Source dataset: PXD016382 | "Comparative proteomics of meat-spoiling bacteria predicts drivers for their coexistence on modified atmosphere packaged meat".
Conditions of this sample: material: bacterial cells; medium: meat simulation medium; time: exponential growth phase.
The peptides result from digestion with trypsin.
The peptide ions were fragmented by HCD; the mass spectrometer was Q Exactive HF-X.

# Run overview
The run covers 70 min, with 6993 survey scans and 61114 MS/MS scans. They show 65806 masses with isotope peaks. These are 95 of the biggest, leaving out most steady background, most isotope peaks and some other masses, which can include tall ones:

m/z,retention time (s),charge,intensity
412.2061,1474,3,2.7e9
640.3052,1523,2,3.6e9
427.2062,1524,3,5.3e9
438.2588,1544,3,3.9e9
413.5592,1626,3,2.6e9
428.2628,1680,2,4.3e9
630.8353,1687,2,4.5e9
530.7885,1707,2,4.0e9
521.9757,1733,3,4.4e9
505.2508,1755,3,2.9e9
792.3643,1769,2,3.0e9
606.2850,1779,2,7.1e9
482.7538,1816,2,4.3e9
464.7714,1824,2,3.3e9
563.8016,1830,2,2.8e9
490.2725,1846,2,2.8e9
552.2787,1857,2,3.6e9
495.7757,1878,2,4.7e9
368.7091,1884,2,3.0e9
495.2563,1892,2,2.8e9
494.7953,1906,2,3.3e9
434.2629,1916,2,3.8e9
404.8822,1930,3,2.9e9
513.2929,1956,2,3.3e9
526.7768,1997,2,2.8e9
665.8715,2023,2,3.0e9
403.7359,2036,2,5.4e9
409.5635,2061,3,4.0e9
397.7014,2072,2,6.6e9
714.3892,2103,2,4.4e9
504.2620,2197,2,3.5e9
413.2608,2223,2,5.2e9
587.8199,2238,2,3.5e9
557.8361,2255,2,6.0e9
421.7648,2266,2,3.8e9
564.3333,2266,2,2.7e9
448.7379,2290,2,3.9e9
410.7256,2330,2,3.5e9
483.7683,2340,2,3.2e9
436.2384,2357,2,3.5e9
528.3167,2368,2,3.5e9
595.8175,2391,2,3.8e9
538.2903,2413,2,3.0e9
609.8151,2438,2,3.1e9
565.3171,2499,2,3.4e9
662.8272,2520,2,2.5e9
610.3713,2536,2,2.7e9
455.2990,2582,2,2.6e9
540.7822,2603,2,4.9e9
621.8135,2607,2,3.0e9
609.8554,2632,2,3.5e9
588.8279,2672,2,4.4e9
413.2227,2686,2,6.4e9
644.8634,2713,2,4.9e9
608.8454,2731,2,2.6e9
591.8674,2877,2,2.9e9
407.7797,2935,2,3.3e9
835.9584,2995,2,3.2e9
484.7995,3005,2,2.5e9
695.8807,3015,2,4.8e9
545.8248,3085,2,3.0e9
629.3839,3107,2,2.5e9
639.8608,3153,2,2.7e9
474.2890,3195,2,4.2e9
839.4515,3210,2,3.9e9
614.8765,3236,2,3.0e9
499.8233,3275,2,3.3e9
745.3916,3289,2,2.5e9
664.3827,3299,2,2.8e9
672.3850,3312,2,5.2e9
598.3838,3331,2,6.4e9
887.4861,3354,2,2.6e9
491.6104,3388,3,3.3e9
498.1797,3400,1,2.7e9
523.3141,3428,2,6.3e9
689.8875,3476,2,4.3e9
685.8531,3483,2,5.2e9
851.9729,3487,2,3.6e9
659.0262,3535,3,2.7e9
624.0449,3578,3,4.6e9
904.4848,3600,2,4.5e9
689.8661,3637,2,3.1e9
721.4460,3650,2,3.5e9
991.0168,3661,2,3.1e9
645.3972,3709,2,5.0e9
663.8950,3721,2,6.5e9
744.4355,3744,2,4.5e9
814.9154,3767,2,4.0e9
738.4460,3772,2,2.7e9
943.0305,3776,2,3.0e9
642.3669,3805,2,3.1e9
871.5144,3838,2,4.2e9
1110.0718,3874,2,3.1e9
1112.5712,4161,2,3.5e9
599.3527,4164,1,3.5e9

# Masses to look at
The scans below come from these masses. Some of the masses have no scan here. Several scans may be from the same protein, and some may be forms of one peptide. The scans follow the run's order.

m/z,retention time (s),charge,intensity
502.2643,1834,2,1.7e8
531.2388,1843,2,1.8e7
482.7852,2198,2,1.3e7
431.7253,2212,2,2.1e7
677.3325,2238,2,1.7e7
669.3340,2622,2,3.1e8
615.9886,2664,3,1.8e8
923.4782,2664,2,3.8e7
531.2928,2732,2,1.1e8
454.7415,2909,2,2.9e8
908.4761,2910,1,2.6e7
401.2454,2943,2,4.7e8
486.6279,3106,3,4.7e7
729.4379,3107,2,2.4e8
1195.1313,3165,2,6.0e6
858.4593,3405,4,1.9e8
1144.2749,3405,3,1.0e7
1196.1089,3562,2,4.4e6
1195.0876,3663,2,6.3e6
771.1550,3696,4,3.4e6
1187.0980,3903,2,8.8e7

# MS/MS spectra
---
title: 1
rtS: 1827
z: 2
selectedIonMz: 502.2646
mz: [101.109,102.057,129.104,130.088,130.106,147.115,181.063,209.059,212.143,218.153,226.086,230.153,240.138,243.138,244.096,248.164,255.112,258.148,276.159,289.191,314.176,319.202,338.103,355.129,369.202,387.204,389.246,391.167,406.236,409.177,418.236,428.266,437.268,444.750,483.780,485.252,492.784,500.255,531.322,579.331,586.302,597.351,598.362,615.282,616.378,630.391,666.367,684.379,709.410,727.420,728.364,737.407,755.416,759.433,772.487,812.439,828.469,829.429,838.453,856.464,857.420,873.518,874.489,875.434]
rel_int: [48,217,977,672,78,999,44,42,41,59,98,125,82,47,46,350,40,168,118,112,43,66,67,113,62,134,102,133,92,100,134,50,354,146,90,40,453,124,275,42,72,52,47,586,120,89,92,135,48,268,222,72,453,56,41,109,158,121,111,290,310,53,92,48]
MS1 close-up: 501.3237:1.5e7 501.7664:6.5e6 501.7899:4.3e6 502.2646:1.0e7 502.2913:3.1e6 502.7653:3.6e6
Fragment matches:
  101.109 imm. K
  102.057 a1
  129.104 y1-18
  130.088 y1-17
  130.106 y1-18 iso1
  147.115 y1
  218.153 y2
  226.086 b2-18
  244.096 b2
  289.191 y3
  314.176 internal IEA
  355.129 b3-18
  418.236 y4
  531.322 y5
  630.391 y6
  759.433 y7
Assignment: ENEVIEAAK with an M+1 precursor
Match confidence: 99%
Likely also present: DRLDDIEK [z=2] - y2 276.159, y3 389.246, b4 500.255, b5 615.282, b6 728.364

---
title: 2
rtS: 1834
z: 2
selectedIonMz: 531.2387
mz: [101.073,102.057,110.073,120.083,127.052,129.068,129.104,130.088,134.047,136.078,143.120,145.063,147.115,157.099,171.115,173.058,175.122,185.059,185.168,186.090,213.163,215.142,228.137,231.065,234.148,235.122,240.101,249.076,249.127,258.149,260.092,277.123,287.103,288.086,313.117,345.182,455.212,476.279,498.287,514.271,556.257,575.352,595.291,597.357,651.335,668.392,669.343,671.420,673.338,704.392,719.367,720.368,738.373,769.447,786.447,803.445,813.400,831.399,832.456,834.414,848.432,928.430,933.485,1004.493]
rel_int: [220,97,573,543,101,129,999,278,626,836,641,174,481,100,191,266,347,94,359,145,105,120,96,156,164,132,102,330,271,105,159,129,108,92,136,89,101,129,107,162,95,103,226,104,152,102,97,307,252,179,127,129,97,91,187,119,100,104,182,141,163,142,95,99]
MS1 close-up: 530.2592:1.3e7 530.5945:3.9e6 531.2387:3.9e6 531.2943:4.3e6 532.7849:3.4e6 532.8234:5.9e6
Fragment matches:
  110.073 imm. H
  134.047 y1
  136.078 imm. Y
  231.065 y2-18
  249.076 y2
  258.149 internal LSG
  260.092 internal SGD
  288.086 y3-18
  455.212 b4
  556.257 b5
  651.335 b6-18
  669.343 b6
  738.373 b7-18
  813.400 b8
  928.430 b9
Assignment: YGPHTLSGDD
Match confidence: 99%

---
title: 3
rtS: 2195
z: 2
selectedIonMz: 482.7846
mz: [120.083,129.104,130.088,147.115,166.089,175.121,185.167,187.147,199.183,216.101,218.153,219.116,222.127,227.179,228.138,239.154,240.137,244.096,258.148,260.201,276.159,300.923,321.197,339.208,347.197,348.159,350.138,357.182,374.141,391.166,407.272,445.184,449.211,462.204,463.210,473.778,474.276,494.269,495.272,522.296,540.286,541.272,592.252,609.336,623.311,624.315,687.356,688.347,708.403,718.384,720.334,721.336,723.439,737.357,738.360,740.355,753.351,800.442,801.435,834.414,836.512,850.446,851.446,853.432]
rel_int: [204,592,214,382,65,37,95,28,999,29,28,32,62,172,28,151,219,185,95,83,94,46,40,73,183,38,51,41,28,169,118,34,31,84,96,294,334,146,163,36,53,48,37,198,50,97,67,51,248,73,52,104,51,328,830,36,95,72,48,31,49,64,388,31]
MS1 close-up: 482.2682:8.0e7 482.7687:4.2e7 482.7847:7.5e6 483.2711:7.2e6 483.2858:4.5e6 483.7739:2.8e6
Fragment matches:
  120.083 imm. F
  129.104 y1-18
  130.088 y1-17
  147.115 y1
  239.154 b2-18
  240.137 b2-17
  260.201 y2
  339.208 b3-17
  350.138 internal SDF
  407.272 y3
  449.211 internal VSDF
  473.778 p-18^2
  474.276 p-17^2
  522.296 y4
  540.286 b5-18
  541.272 b5-17
  609.336 y5
  687.356 b6-18
  688.347 b6-17
  708.403 y6
  800.442 b7-18
Assignment: QKVSDFLK
Match confidence: 99%
Likely also present: IINEFAEK [z=2] - b2 227.179, y2 276.159, y3 347.197, y4 494.269, y5 623.311, y6 737.357, y7 850.446

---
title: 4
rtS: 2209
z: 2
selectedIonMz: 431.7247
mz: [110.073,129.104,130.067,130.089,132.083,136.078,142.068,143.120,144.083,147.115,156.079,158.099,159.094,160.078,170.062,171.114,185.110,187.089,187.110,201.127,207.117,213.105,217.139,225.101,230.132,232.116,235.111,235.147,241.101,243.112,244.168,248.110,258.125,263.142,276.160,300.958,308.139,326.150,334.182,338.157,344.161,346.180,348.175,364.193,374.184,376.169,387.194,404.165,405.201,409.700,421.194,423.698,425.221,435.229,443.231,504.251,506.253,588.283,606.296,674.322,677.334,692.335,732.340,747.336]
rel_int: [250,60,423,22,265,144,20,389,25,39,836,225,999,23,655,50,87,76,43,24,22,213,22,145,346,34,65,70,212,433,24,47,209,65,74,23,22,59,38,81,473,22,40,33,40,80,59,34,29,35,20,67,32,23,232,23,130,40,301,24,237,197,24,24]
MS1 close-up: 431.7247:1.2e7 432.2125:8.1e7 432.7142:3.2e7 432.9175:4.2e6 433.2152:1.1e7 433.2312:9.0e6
Fragment matches:
  129.104 y1-18
  130.089 y1-17
  143.120 a2
  147.115 y1
  159.094 imm. W
  171.114 b2
  276.160 y2
  338.157 y5-17^2
  387.194 y3-18
  405.201 y3
  506.253 y4
  674.322 y5-18
  692.335 y5
Assignment: GLWTEEK
Match confidence: 99%
Likely also present: WAYVTSH [z=2] - y1 156.079, y2 243.112, b2 258.125, y3 344.161, b3 421.194, y4 443.231, y5 606.296, y6 677.334

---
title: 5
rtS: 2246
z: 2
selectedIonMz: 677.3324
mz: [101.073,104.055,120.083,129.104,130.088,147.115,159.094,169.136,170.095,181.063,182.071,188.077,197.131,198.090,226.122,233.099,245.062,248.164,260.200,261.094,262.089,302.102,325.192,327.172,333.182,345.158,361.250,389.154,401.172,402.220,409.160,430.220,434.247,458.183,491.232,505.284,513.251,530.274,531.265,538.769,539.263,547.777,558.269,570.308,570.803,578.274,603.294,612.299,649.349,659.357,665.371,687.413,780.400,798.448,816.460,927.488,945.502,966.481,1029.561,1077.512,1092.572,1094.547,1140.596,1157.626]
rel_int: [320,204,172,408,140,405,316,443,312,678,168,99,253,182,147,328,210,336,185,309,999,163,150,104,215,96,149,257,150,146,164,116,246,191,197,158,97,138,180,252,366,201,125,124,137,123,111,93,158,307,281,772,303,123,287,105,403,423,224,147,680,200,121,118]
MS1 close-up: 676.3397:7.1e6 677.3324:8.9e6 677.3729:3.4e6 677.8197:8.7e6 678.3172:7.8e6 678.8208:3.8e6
Fragment matches:
  101.073 imm. Q
  104.055 imm. M
  120.083 imm. F
  129.104 y1-18
  130.088 y1-17
  147.115 y1
  198.090 b2-64
  245.062 b2-17
  260.200 y2
  262.089 b2
  327.172 internal PTQ
  345.158 b3-64
  361.250 y3
  409.160 b3
  687.413 y6
  798.448 y7-18
  816.460 y7
  927.488 y8-18
  945.502 y8
  1092.572 y9
Assignment: NM(ox)FEEPTQTLK
Match confidence: 99%

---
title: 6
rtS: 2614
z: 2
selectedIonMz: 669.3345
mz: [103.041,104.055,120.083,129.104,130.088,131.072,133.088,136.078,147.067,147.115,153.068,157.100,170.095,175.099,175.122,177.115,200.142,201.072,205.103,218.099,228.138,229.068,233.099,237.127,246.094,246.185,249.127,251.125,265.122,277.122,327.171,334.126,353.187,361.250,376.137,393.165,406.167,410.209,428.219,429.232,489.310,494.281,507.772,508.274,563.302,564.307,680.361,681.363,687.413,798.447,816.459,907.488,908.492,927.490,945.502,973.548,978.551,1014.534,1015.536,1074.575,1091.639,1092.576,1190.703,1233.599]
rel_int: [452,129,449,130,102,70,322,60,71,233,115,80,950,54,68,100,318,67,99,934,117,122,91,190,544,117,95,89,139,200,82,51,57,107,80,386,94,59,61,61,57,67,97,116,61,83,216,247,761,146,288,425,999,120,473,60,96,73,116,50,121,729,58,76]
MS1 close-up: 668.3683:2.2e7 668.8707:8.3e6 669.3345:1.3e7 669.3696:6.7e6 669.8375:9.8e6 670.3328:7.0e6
Relative to scan 5, the neutral mass is about 16.00 Da lighter. Shared peaks include scan 5's y1, y3, y6, y7, y8 and y9. Shifted by that mass: scan 5's b2 to 246.094, b3 to 393.165.
Fragment matches:
  104.055 imm. M
  120.083 imm. F
  129.104 y1-18
  130.088 y1-17
  147.115 y1
  218.099 a2
  229.068 b2-17
  246.094 b2
  249.127 internal FE-28
  277.122 internal FE
  327.171 internal PTQ
  361.250 y3
  376.137 b3-17
  393.165 b3
  406.167 internal FEE
  428.219 internal PTQT
  489.310 y4
  687.413 y6
  798.447 y7-18
  816.459 y7
  927.490 y8-18
  945.502 y8
  1092.576 y9
Assignment: NMFEEPTQTLK
Match confidence: 99%

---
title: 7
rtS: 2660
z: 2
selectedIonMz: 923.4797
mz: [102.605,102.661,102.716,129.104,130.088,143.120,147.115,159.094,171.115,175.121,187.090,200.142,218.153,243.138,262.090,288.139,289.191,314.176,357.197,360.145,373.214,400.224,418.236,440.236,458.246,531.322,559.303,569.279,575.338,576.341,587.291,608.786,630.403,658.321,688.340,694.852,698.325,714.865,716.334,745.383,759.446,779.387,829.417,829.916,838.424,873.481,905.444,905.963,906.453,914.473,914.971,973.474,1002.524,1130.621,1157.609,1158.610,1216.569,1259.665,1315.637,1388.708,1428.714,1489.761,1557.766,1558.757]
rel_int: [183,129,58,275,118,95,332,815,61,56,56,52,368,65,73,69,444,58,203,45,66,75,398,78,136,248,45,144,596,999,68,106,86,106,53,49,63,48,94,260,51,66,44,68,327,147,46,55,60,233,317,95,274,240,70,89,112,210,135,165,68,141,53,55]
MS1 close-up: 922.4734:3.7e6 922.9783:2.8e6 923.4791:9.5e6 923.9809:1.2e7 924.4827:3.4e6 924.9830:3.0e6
Compared with scan 4, the neutral mass is about 983.51 Da heavier. The peaks in common include scan 4's b2 and y1. Shifted by that mass: scan 4's y2 to 1259.665 (y11 here), y3 to 1388.708 (y12 here), y4 to 1489.761 (y13 here).
Fragment matches:
  129.104 y1-18
  130.088 y1-17
  143.120 a2
  147.115 y1
  159.094 imm. W
  171.115 b2
  200.142 y2-18
  218.153 y2
  243.138 internal IE
  288.139 internal WT
  289.191 y3
  314.176 internal IEA
  357.197 b3
  360.145 internal TEE
  400.224 y4-18
  418.236 y4
  440.236 b4-18
  458.246 b4
  531.322 y5
  569.279 b5-18
  587.291 b5
  608.786 b10^2
  658.321 b11^2
  688.340 a6
  694.852 y12^2
  698.325 b6-18
  714.865 b12^2
  716.334 b6
  745.383 y13^2
  779.387 b13^2
  829.417 y14-18^2
  829.916 y14-17^2
  838.424 y14^2
  873.481 y8
  914.473 p-18^2
  914.971 p-17^2
  973.474 b8
  1002.524 y9
  1130.621 y10
  1216.569 b10
  1259.665 y11
  1315.637 b11
  1388.708 y12
  1428.714 b12
  1489.761 y13
  1557.766 b13
  1558.757 b13 iso1
Assignment: GLWTEEKENEVIEAAK
Match confidence: 99%

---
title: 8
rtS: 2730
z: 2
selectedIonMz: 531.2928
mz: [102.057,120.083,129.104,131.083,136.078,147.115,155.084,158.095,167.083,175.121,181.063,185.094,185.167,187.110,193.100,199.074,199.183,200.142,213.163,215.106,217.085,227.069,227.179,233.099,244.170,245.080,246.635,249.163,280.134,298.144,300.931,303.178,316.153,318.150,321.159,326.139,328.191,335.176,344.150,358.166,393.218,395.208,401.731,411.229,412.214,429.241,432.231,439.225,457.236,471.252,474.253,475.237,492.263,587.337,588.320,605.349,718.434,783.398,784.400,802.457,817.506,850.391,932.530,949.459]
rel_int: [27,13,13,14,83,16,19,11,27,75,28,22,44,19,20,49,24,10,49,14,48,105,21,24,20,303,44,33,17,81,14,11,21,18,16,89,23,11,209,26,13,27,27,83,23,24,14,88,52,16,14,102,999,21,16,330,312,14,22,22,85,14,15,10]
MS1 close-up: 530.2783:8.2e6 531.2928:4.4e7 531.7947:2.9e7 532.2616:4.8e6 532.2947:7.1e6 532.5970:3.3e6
Fragment matches:
  102.057 a1
  136.078 imm. Y
  155.084 internal PG
  158.095 y1-17
  175.121 y1
  185.167 internal VL-28
  187.110 internal DV-28
  199.183 internal LL-28
  213.163 internal VL
  215.106 internal DV
  217.085 a2
  227.069 b2-18
  227.179 internal LL
  245.080 b2
  246.635 y4^2
  303.178 y5^2
  316.153 a3
  318.150 internal PGY
  321.159 y2-17
  326.139 b3-18
  328.191 internal DVL
  344.150 b3
  395.208 y3
  429.241 a4
  439.225 b4-18
  457.236 b4
  474.253 y4-18
  475.237 y4-17
  492.263 y4
  588.320 y5-17
  605.349 y5
  718.434 y6
  817.506 y7
  932.530 y8
Assignment: EDVLLPGYR
Match confidence: 99%

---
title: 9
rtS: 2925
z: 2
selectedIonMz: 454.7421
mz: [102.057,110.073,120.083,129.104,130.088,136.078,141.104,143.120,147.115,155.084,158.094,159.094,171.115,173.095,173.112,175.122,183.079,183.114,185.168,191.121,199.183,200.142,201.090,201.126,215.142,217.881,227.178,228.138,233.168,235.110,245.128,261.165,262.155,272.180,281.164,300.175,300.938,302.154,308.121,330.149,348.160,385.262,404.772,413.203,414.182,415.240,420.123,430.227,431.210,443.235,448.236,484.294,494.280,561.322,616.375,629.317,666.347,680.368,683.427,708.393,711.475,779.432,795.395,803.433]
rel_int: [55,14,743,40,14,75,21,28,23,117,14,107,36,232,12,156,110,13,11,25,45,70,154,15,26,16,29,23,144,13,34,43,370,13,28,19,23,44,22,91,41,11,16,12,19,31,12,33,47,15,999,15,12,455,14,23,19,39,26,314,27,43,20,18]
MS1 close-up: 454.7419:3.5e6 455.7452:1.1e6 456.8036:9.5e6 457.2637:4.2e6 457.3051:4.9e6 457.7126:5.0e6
Fragment matches:
  102.057 a1
  120.083 imm. F
  158.094 y1-17
  159.094 imm. W
  173.095 a2
  175.122 y1
  183.079 b2-18
  201.090 b2
  233.168 internal FL-28
  245.128 y2-17
  261.165 internal FL
  262.155 y2
  272.180 internal LW-28
  281.164 y4^2
  300.175 internal LW
  330.149 b3-18
  348.160 b3
  430.227 y3-18
  431.210 y3-17
  443.235 b4-18
  448.236 y3
  561.322 y4
  629.317 b5-18
  708.393 y5
  779.432 y6
Assignment: EAFLWSR
Match confidence: 99%

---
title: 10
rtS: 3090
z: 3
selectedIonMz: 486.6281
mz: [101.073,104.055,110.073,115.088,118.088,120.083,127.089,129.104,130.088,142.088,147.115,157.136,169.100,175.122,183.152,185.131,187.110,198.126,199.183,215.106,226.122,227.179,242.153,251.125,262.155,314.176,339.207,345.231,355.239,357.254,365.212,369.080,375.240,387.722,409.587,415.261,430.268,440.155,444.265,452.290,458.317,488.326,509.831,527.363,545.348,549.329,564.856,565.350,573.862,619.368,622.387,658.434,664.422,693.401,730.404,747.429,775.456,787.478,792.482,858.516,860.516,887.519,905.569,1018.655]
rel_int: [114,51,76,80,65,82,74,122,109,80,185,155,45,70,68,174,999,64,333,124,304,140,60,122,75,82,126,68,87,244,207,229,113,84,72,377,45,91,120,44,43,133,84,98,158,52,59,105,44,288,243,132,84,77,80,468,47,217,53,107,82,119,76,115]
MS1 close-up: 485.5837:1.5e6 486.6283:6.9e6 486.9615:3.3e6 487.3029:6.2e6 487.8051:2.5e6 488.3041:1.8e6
Fragment matches:
  101.073 imm. Q
  110.073 imm. H
  129.104 y1-18
  130.088 y1-17
  147.115 y1
  187.110 a2
  215.106 b2
  339.207 internal PQL
  355.239 internal QLI
  357.254 y3
  415.261 y11^3
  452.290 internal PQLI
  509.831 y9^2
  527.363 y5
  565.350 y10-17^2
  573.862 y10^2
  622.387 y11^2
  664.422 y6
  775.456 y7-17
  792.482 y7
  905.569 y8
  1018.655 y9
Assignment: DVPQLIQHGLPLK
Match confidence: 99%
Likely also present: LAELSLGLR [z=2] - y1 175.122, b2 185.131, b3 314.176, y3 345.231, y4 458.317, y5 545.348, y6 658.434, y7 787.478, y8 858.516

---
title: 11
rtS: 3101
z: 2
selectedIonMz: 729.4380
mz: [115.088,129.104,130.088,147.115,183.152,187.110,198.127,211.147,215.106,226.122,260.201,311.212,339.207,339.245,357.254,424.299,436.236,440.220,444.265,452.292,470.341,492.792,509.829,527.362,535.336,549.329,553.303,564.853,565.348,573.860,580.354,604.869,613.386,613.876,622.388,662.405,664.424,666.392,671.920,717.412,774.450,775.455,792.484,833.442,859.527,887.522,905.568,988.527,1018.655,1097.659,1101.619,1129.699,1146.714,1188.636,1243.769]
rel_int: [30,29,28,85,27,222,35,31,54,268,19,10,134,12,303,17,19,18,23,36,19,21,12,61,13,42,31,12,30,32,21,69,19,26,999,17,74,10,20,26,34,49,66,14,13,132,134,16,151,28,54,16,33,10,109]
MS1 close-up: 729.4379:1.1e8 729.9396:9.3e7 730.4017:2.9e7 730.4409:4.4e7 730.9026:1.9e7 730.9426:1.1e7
The same neutral mass as scan 10, in a different charge state and at about the same time. The peaks in common include scan 10's y5, y6, y7, y8, y9, y9^2, y10^2 and y11^2.
Fragment matches:
  129.104 y1-18
  130.088 y1-17
  147.115 y1
  183.152 internal LP-28
  187.110 a2
  198.127 internal PQ-28
  211.147 internal LP
  215.106 b2
  226.122 internal PQ
  260.201 y2
  339.207 internal PQL
  339.245 y3-18
  357.254 y3
  436.236 internal IQHG
  440.220 b4
  452.292 internal PQLI
  470.341 y4
  509.829 y9^2
  527.362 y5
  553.303 b5
  565.348 y10-17^2
  573.860 y10^2
  580.354 internal PQLIQ
  613.876 y11-17^2
  622.388 y11^2
  664.424 y6
  666.392 b6
  671.920 y12^2
  717.412 internal PQLIQH
  775.455 y7-17
  792.484 y7
  905.568 y8
  988.527 b9
  1018.655 y9
  1101.619 b10
  1146.714 y10
  1243.769 y11
Assignment: DVPQLIQHGLPLK
Match confidence: 99%

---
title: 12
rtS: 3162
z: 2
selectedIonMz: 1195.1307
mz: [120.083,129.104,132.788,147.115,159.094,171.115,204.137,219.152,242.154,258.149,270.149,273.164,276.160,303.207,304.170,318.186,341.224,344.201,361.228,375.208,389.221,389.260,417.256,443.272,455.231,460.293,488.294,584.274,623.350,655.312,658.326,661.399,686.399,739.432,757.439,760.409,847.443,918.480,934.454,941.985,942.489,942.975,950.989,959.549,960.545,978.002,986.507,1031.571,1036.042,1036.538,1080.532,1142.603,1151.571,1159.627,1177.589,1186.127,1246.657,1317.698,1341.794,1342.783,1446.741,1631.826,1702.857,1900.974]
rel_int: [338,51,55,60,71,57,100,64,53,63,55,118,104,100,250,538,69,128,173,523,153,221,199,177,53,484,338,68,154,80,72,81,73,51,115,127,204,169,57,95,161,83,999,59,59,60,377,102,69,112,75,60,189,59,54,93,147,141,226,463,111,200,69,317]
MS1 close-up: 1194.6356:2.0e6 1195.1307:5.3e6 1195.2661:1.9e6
Fragment matches:
  120.083 imm. F
  129.104 y1-18
  147.115 y1
  171.115 b2
  242.154 internal QL
  258.149 y2-18
  270.149 internal APT
  276.160 y2
  304.170 internal GFV
  318.186 b3
  375.208 internal GFVA
  389.260 a4
  417.256 b4
  455.231 internal PTAGQ
  488.294 b5
  584.274 internal PTAGQE
  623.350 y5
  686.399 b7
  739.432 b8-18
  757.439 b8
  760.409 y6
  847.443 y7
  918.480 y8
  941.985 y18-18^2
  942.489 y18-18^2 iso1
  950.989 y18^2
  978.002 y19-17^2
  986.507 y19^2
  1031.571 y9
  1036.042 y20^2
  1036.538 y20^2 iso1
  1142.603 b12
  1159.627 y10
  1186.127 p-17^2
  1246.657 y11
  1317.698 y12
  1446.741 y13
  1631.826 y15
  1702.857 y16
  1900.974 y18
Assignment: LGFVAPTAGQEASQLASHYAIEK with an M+1 precursor
Match confidence: 99%

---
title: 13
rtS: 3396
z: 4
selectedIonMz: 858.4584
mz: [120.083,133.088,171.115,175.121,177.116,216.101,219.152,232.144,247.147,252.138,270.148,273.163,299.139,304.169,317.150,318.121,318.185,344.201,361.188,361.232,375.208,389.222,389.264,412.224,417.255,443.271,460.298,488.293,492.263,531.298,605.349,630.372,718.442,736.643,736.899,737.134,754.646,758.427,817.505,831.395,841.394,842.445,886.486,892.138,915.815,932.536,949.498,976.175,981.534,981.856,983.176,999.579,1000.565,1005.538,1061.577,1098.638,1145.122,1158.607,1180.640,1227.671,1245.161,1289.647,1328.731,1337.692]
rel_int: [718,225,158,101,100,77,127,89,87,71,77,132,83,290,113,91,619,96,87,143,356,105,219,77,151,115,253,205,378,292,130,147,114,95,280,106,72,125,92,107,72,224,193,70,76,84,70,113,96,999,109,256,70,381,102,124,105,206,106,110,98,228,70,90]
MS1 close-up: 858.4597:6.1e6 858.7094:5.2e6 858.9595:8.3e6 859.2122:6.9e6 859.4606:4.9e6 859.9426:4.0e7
Compared with scan 8, the neutral mass is about 2369.23 Da heavier. Recurring here: scan 8's y1, y4, y5, y6, y7 and y8.
Fragment matches:
  120.083 imm. F
  171.115 b2
  175.121 y1
  252.138 internal APT-18
  270.148 internal APT
  304.169 internal GFV
  318.185 b3
  375.208 internal GFVA
  389.264 a4
  417.255 b4
  460.298 a5
  488.293 b5
  492.263 y4
  531.298 y9^2
  605.349 y5
  718.442 y6
  817.505 y7
  892.138 y24^3
  915.815 y25^3
  932.536 y8
  949.498 y26^3
  981.856 y27^3
  1061.577 y9
  1145.122 y20^2
  1180.640 y21^2
  1245.161 y22^2
  1337.692 y24^2
Assignment: LGFVAPTAGQEASQLASHYAIEKEDVLLPGYR
Match confidence: 90%

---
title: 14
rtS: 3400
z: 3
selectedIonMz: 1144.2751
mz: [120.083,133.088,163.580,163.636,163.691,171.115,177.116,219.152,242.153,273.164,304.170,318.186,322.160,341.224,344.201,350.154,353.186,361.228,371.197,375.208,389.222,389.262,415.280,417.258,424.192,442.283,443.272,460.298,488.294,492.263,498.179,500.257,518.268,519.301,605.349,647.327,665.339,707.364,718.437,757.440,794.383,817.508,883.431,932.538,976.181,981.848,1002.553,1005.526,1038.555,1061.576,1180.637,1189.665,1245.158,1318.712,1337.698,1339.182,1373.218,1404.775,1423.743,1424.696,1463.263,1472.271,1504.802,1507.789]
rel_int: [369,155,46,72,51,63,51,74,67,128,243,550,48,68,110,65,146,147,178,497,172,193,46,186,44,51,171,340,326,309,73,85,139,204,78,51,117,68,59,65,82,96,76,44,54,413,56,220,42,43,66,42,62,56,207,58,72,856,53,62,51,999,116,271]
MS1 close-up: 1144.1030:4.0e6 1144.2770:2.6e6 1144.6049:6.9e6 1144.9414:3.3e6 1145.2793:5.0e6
Same neutral mass as scan 13, at another charge and at about the same time. Shared peaks include scan 13's y5, y6, y7, y8, y9, y21^2, y22^2 and y24^2.
Fragment matches:
  120.083 imm. F
  171.115 b2
  304.170 internal GFV
  318.186 b3
  375.208 internal GFVA
  389.262 a4
  417.258 b4
  460.298 a5
  488.294 b5
  492.263 y4
  605.349 y5
  718.437 y6
  757.440 b8
  817.508 y7
  932.538 y8
  1038.555 y29^3
  1061.576 y9
  1180.637 y21^2
  1189.665 y10
  1245.158 y22^2
  1318.712 y11
  1337.698 y24^2
  1373.218 y25^2
  1423.743 y26^2
  1463.263 y27-18^2
  1472.271 y27^2
  1507.789 y28^2
Assignment: LGFVAPTAGQEASQLASHYAIEKEDVLLPGYR
Match confidence: 99%

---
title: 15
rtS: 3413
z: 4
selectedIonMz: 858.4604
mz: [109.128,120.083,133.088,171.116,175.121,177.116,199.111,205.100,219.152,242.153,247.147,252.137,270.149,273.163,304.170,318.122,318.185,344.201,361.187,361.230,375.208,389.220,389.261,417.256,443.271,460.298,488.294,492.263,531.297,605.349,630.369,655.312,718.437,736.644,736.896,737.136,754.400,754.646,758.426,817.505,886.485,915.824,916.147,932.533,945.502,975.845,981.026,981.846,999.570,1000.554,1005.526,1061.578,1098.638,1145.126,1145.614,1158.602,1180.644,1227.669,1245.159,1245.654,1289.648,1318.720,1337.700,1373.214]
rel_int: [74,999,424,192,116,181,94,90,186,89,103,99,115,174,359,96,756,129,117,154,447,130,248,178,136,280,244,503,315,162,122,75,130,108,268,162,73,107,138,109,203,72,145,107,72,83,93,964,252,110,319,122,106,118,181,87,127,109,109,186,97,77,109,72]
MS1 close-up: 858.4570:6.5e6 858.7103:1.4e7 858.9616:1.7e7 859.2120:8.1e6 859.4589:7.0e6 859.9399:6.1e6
The same precursor as scan 13 and at about the same time. Shared peaks include scan 13's y7, y8, y9, y9^2, y21^2, y22^2, y24^2 and y27^3.
Fragment matches:
  120.083 imm. F
  171.116 b2
  175.121 y1
  199.111 internal PT
  205.100 internal GF
  219.152 internal FV-28
  242.153 internal QL
  247.147 internal FV
  252.137 internal APT-18
  270.149 internal APT
  304.170 internal GFV
  318.185 b3
  375.208 internal GFVA
  389.261 a4
  417.256 b4
  460.298 a5
  488.294 b5
  492.263 y4
  531.297 y9^2
  605.349 y5
  718.437 y6
  817.505 y7
  932.533 y8
  945.502 y16^2
  981.026 y17^2
  981.846 y27^3
  1005.526 y28^3
  1061.578 y9
  1180.644 y21^2
  1245.159 y22^2
  1245.654 y22^2 iso1
  1318.720 y11
  1337.700 y24^2
  1373.214 y25^2
Assignment: LGFVAPTAGQEASQLASHYAIEKEDVLLPGYR
Match confidence: 99%

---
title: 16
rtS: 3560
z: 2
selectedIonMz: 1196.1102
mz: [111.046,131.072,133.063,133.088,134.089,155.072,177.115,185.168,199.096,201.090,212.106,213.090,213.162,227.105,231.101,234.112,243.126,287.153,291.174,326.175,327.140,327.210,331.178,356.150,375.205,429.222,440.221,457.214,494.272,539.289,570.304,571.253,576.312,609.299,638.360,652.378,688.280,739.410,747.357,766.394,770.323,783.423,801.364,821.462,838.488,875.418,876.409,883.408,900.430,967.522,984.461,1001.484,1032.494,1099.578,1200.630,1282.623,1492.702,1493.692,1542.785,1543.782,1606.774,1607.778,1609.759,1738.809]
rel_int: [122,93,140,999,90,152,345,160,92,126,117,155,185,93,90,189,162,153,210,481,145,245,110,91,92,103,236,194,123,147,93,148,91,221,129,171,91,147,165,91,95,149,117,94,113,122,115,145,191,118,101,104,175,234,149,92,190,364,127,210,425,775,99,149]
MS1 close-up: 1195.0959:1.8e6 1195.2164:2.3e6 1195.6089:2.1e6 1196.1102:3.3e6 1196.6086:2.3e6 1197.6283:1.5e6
Fragment matches:
  185.168 a2
  213.162 b2
  327.210 b3
  494.272 y4
  539.289 b5
  609.299 y5
  652.378 b6
  766.394 b7-17
  783.423 b7
  821.462 y7
  1492.702 y13-17
  1606.774 y14
  1607.778 y14 iso1
Assignment: IVNPDLMPDLSDEELVDLM(ox)SK with an M+2 precursor
Match confidence: 90%

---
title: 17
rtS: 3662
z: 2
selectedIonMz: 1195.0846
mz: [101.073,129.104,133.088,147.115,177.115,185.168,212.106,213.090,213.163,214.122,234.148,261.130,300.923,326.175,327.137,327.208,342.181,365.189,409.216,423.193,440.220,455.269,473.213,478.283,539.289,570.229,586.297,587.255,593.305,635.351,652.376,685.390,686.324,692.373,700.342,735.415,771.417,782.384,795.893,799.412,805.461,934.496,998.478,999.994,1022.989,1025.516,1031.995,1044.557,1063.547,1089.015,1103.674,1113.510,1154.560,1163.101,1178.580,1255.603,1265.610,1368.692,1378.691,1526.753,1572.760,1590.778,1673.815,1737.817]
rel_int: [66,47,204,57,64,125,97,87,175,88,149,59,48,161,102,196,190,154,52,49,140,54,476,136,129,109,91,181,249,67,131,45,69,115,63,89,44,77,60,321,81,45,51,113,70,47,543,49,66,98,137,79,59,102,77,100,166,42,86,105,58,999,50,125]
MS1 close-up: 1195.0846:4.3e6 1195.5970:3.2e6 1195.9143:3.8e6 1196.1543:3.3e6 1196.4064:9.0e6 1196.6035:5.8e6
Fragment matches:
  129.104 y1-18
  147.115 y1
  185.168 a2
  212.106 internal NP
  213.090 internal PD
  213.163 b2
  214.122 internal VN
  234.148 y2
  261.130 internal LM(ox)
  326.175 internal PDL
  327.208 b3
  365.189 y3
  440.220 internal NPDL
  473.213 internal PDLM(ox)
  539.289 b5
  593.305 y5
  635.351 b6-17
  652.376 b6
  692.373 y6
  735.415 b7-64
  771.417 a7
  782.384 b7-17
  795.893 y14^2
  799.412 b7
  805.461 y7
  934.496 y8
  999.994 y18-64^2
  1022.989 y18-18^2
  1031.995 y18^2
  1063.547 y9
  1089.015 y19^2
  1163.101 p-64^2
  1178.580 y10
  1265.610 y11
  1378.691 y12
  1572.760 y14-18
  1590.778 y14
  1673.815 y15-64
  1737.817 y15
Assignment: IVNPDLM(ox)PDLSDEELVDLMSK
Match confidence: 90%

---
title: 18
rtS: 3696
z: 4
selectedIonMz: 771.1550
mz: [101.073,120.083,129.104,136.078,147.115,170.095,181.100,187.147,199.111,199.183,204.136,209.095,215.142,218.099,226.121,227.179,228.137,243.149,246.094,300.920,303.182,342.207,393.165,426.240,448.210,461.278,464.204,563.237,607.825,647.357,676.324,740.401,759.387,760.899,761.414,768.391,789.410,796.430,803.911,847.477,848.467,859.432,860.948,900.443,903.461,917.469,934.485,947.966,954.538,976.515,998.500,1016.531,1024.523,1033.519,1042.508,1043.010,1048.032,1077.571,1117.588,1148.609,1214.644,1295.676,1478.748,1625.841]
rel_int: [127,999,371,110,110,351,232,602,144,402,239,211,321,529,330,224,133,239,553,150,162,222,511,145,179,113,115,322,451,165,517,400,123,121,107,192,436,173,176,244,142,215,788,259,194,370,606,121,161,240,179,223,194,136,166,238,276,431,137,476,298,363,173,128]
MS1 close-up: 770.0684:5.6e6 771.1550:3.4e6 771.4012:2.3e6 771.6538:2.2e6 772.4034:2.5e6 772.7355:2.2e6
Fragment matches:
  101.073 imm. Q
  120.083 imm. F
  129.104 y1-18
  147.115 y1
  181.100 internal PT-18
  199.111 internal PT
  199.183 internal LL-28
  204.136 y2
  226.121 b2-17
  227.179 internal LL
  228.137 internal VQ
  243.149 b2
  342.207 internal ILD
  426.240 internal PTVQ
  448.210 y4
  563.237 y5
  607.825 y11^2
  676.324 y6
  760.899 b14^2
  789.410 y7
  796.430 b15^2
  860.948 b16^2
  900.443 y8-17
  917.469 y8
  934.485 b17^2
  1016.531 y9
  1024.523 b19-18^2
  1117.588 y10
  1214.644 y11
Assignment: NKPVDFDALLHGVNAEFPTVQILDEDGK
Match confidence: 99%

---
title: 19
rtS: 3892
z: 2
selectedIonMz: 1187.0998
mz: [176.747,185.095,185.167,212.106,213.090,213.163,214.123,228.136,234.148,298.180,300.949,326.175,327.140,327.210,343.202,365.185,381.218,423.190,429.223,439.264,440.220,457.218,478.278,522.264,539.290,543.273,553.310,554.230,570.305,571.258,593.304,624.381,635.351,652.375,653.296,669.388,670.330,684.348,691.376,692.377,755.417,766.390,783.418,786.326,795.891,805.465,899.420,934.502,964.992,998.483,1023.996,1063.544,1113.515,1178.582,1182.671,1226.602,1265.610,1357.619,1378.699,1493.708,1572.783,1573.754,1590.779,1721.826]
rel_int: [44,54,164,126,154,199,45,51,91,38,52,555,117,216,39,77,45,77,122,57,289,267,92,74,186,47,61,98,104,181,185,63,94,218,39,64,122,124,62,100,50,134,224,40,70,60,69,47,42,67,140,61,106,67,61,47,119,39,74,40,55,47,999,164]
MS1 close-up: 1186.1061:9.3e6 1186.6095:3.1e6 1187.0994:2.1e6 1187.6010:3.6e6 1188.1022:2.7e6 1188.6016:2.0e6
Against scan 17, this peptide measures about 15.97 Da lighter. The peaks in common include that scan's y7, y8, y9, y10, y11, y12, y14 and y14^2. Shifted by that mass, divided by the ion's charge: that scan's y15 to 1721.826, y18^2 to 1023.996.
Fragment matches:
  185.095 internal PD-28
  185.167 a2
  212.106 internal NP
  213.090 internal PD
  213.163 b2
  214.123 internal VN
  234.148 y2
  326.175 internal PDL
  327.210 b3
  440.220 internal NPDL
  457.218 internal PDLM
  478.278 y4
  522.264 b5-17
  539.290 b5
  593.304 y5
  624.381 a6
  635.351 b6-17
  652.375 b6
  692.377 y6
  755.417 a7
  766.390 b7-17
  783.418 b7
  795.891 y14^2
  805.465 y7
  934.502 y8
  1023.996 y18^2
  1063.544 y9
  1178.582 y10
  1265.610 y11
  1378.699 y12
  1493.708 y13
  1572.783 y14-18
  1573.754 y14-17
  1590.779 y14
  1721.826 y15
Assignment: IVNPDLMPDLSDEELVDLMSK
Match confidence: 99%

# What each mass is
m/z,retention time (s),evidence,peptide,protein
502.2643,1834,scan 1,ENEVIEAAK with an M+1 precursor,pdhA
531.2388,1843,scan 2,YGPHTLSGDD,pdhA
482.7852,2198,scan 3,QKVSDFLK,pdhA
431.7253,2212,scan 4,GLWTEEK,pdhA
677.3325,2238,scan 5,NM(ox)FEEPTQTLK,pdhA
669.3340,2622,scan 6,NMFEEPTQTLK,pdhA
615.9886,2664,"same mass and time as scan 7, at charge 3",GLWTEEKENEVIEAAK,pdhA
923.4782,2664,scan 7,GLWTEEKENEVIEAAK,pdhA
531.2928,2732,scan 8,EDVLLPGYR,pdhA
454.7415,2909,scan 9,EAFLWSR,pdhA
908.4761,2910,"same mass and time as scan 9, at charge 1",EAFLWSR,pdhA
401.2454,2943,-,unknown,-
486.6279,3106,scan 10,DVPQLIQHGLPLK,pdhA
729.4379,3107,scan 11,DVPQLIQHGLPLK,pdhA
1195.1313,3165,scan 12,LGFVAPTAGQEASQLASHYAIEK with an M+1 precursor,pdhA
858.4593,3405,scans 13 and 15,LGFVAPTAGQEASQLASHYAIEKEDVLLPGYR,pdhA
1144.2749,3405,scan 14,LGFVAPTAGQEASQLASHYAIEKEDVLLPGYR,pdhA
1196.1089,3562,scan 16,IVNPDLMPDLSDEELVDLM(ox)SK with an M+2 precursor,pdhA
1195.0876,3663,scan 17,IVNPDLM(ox)PDLSDEELVDLMSK,pdhA
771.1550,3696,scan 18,NKPVDFDALLHGVNAEFPTVQILDEDGK,pdhA
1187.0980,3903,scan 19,IVNPDLMPDLSDEELVDLMSK,pdhA

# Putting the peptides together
- Scans 1, 2, 3, 4, 5, 6, 7, 8, 9, 10, 11, 12, 13, 14, 15, 16, 17, 18 and 19: 13 peptides of Pyruvate dehydrogenase E1 component subunit alpha (pdhA, A0A2R8A0V9). These scans cover residues 6-54, 74-125, 270-279, 309-324 and 340-358 of its 370 residues.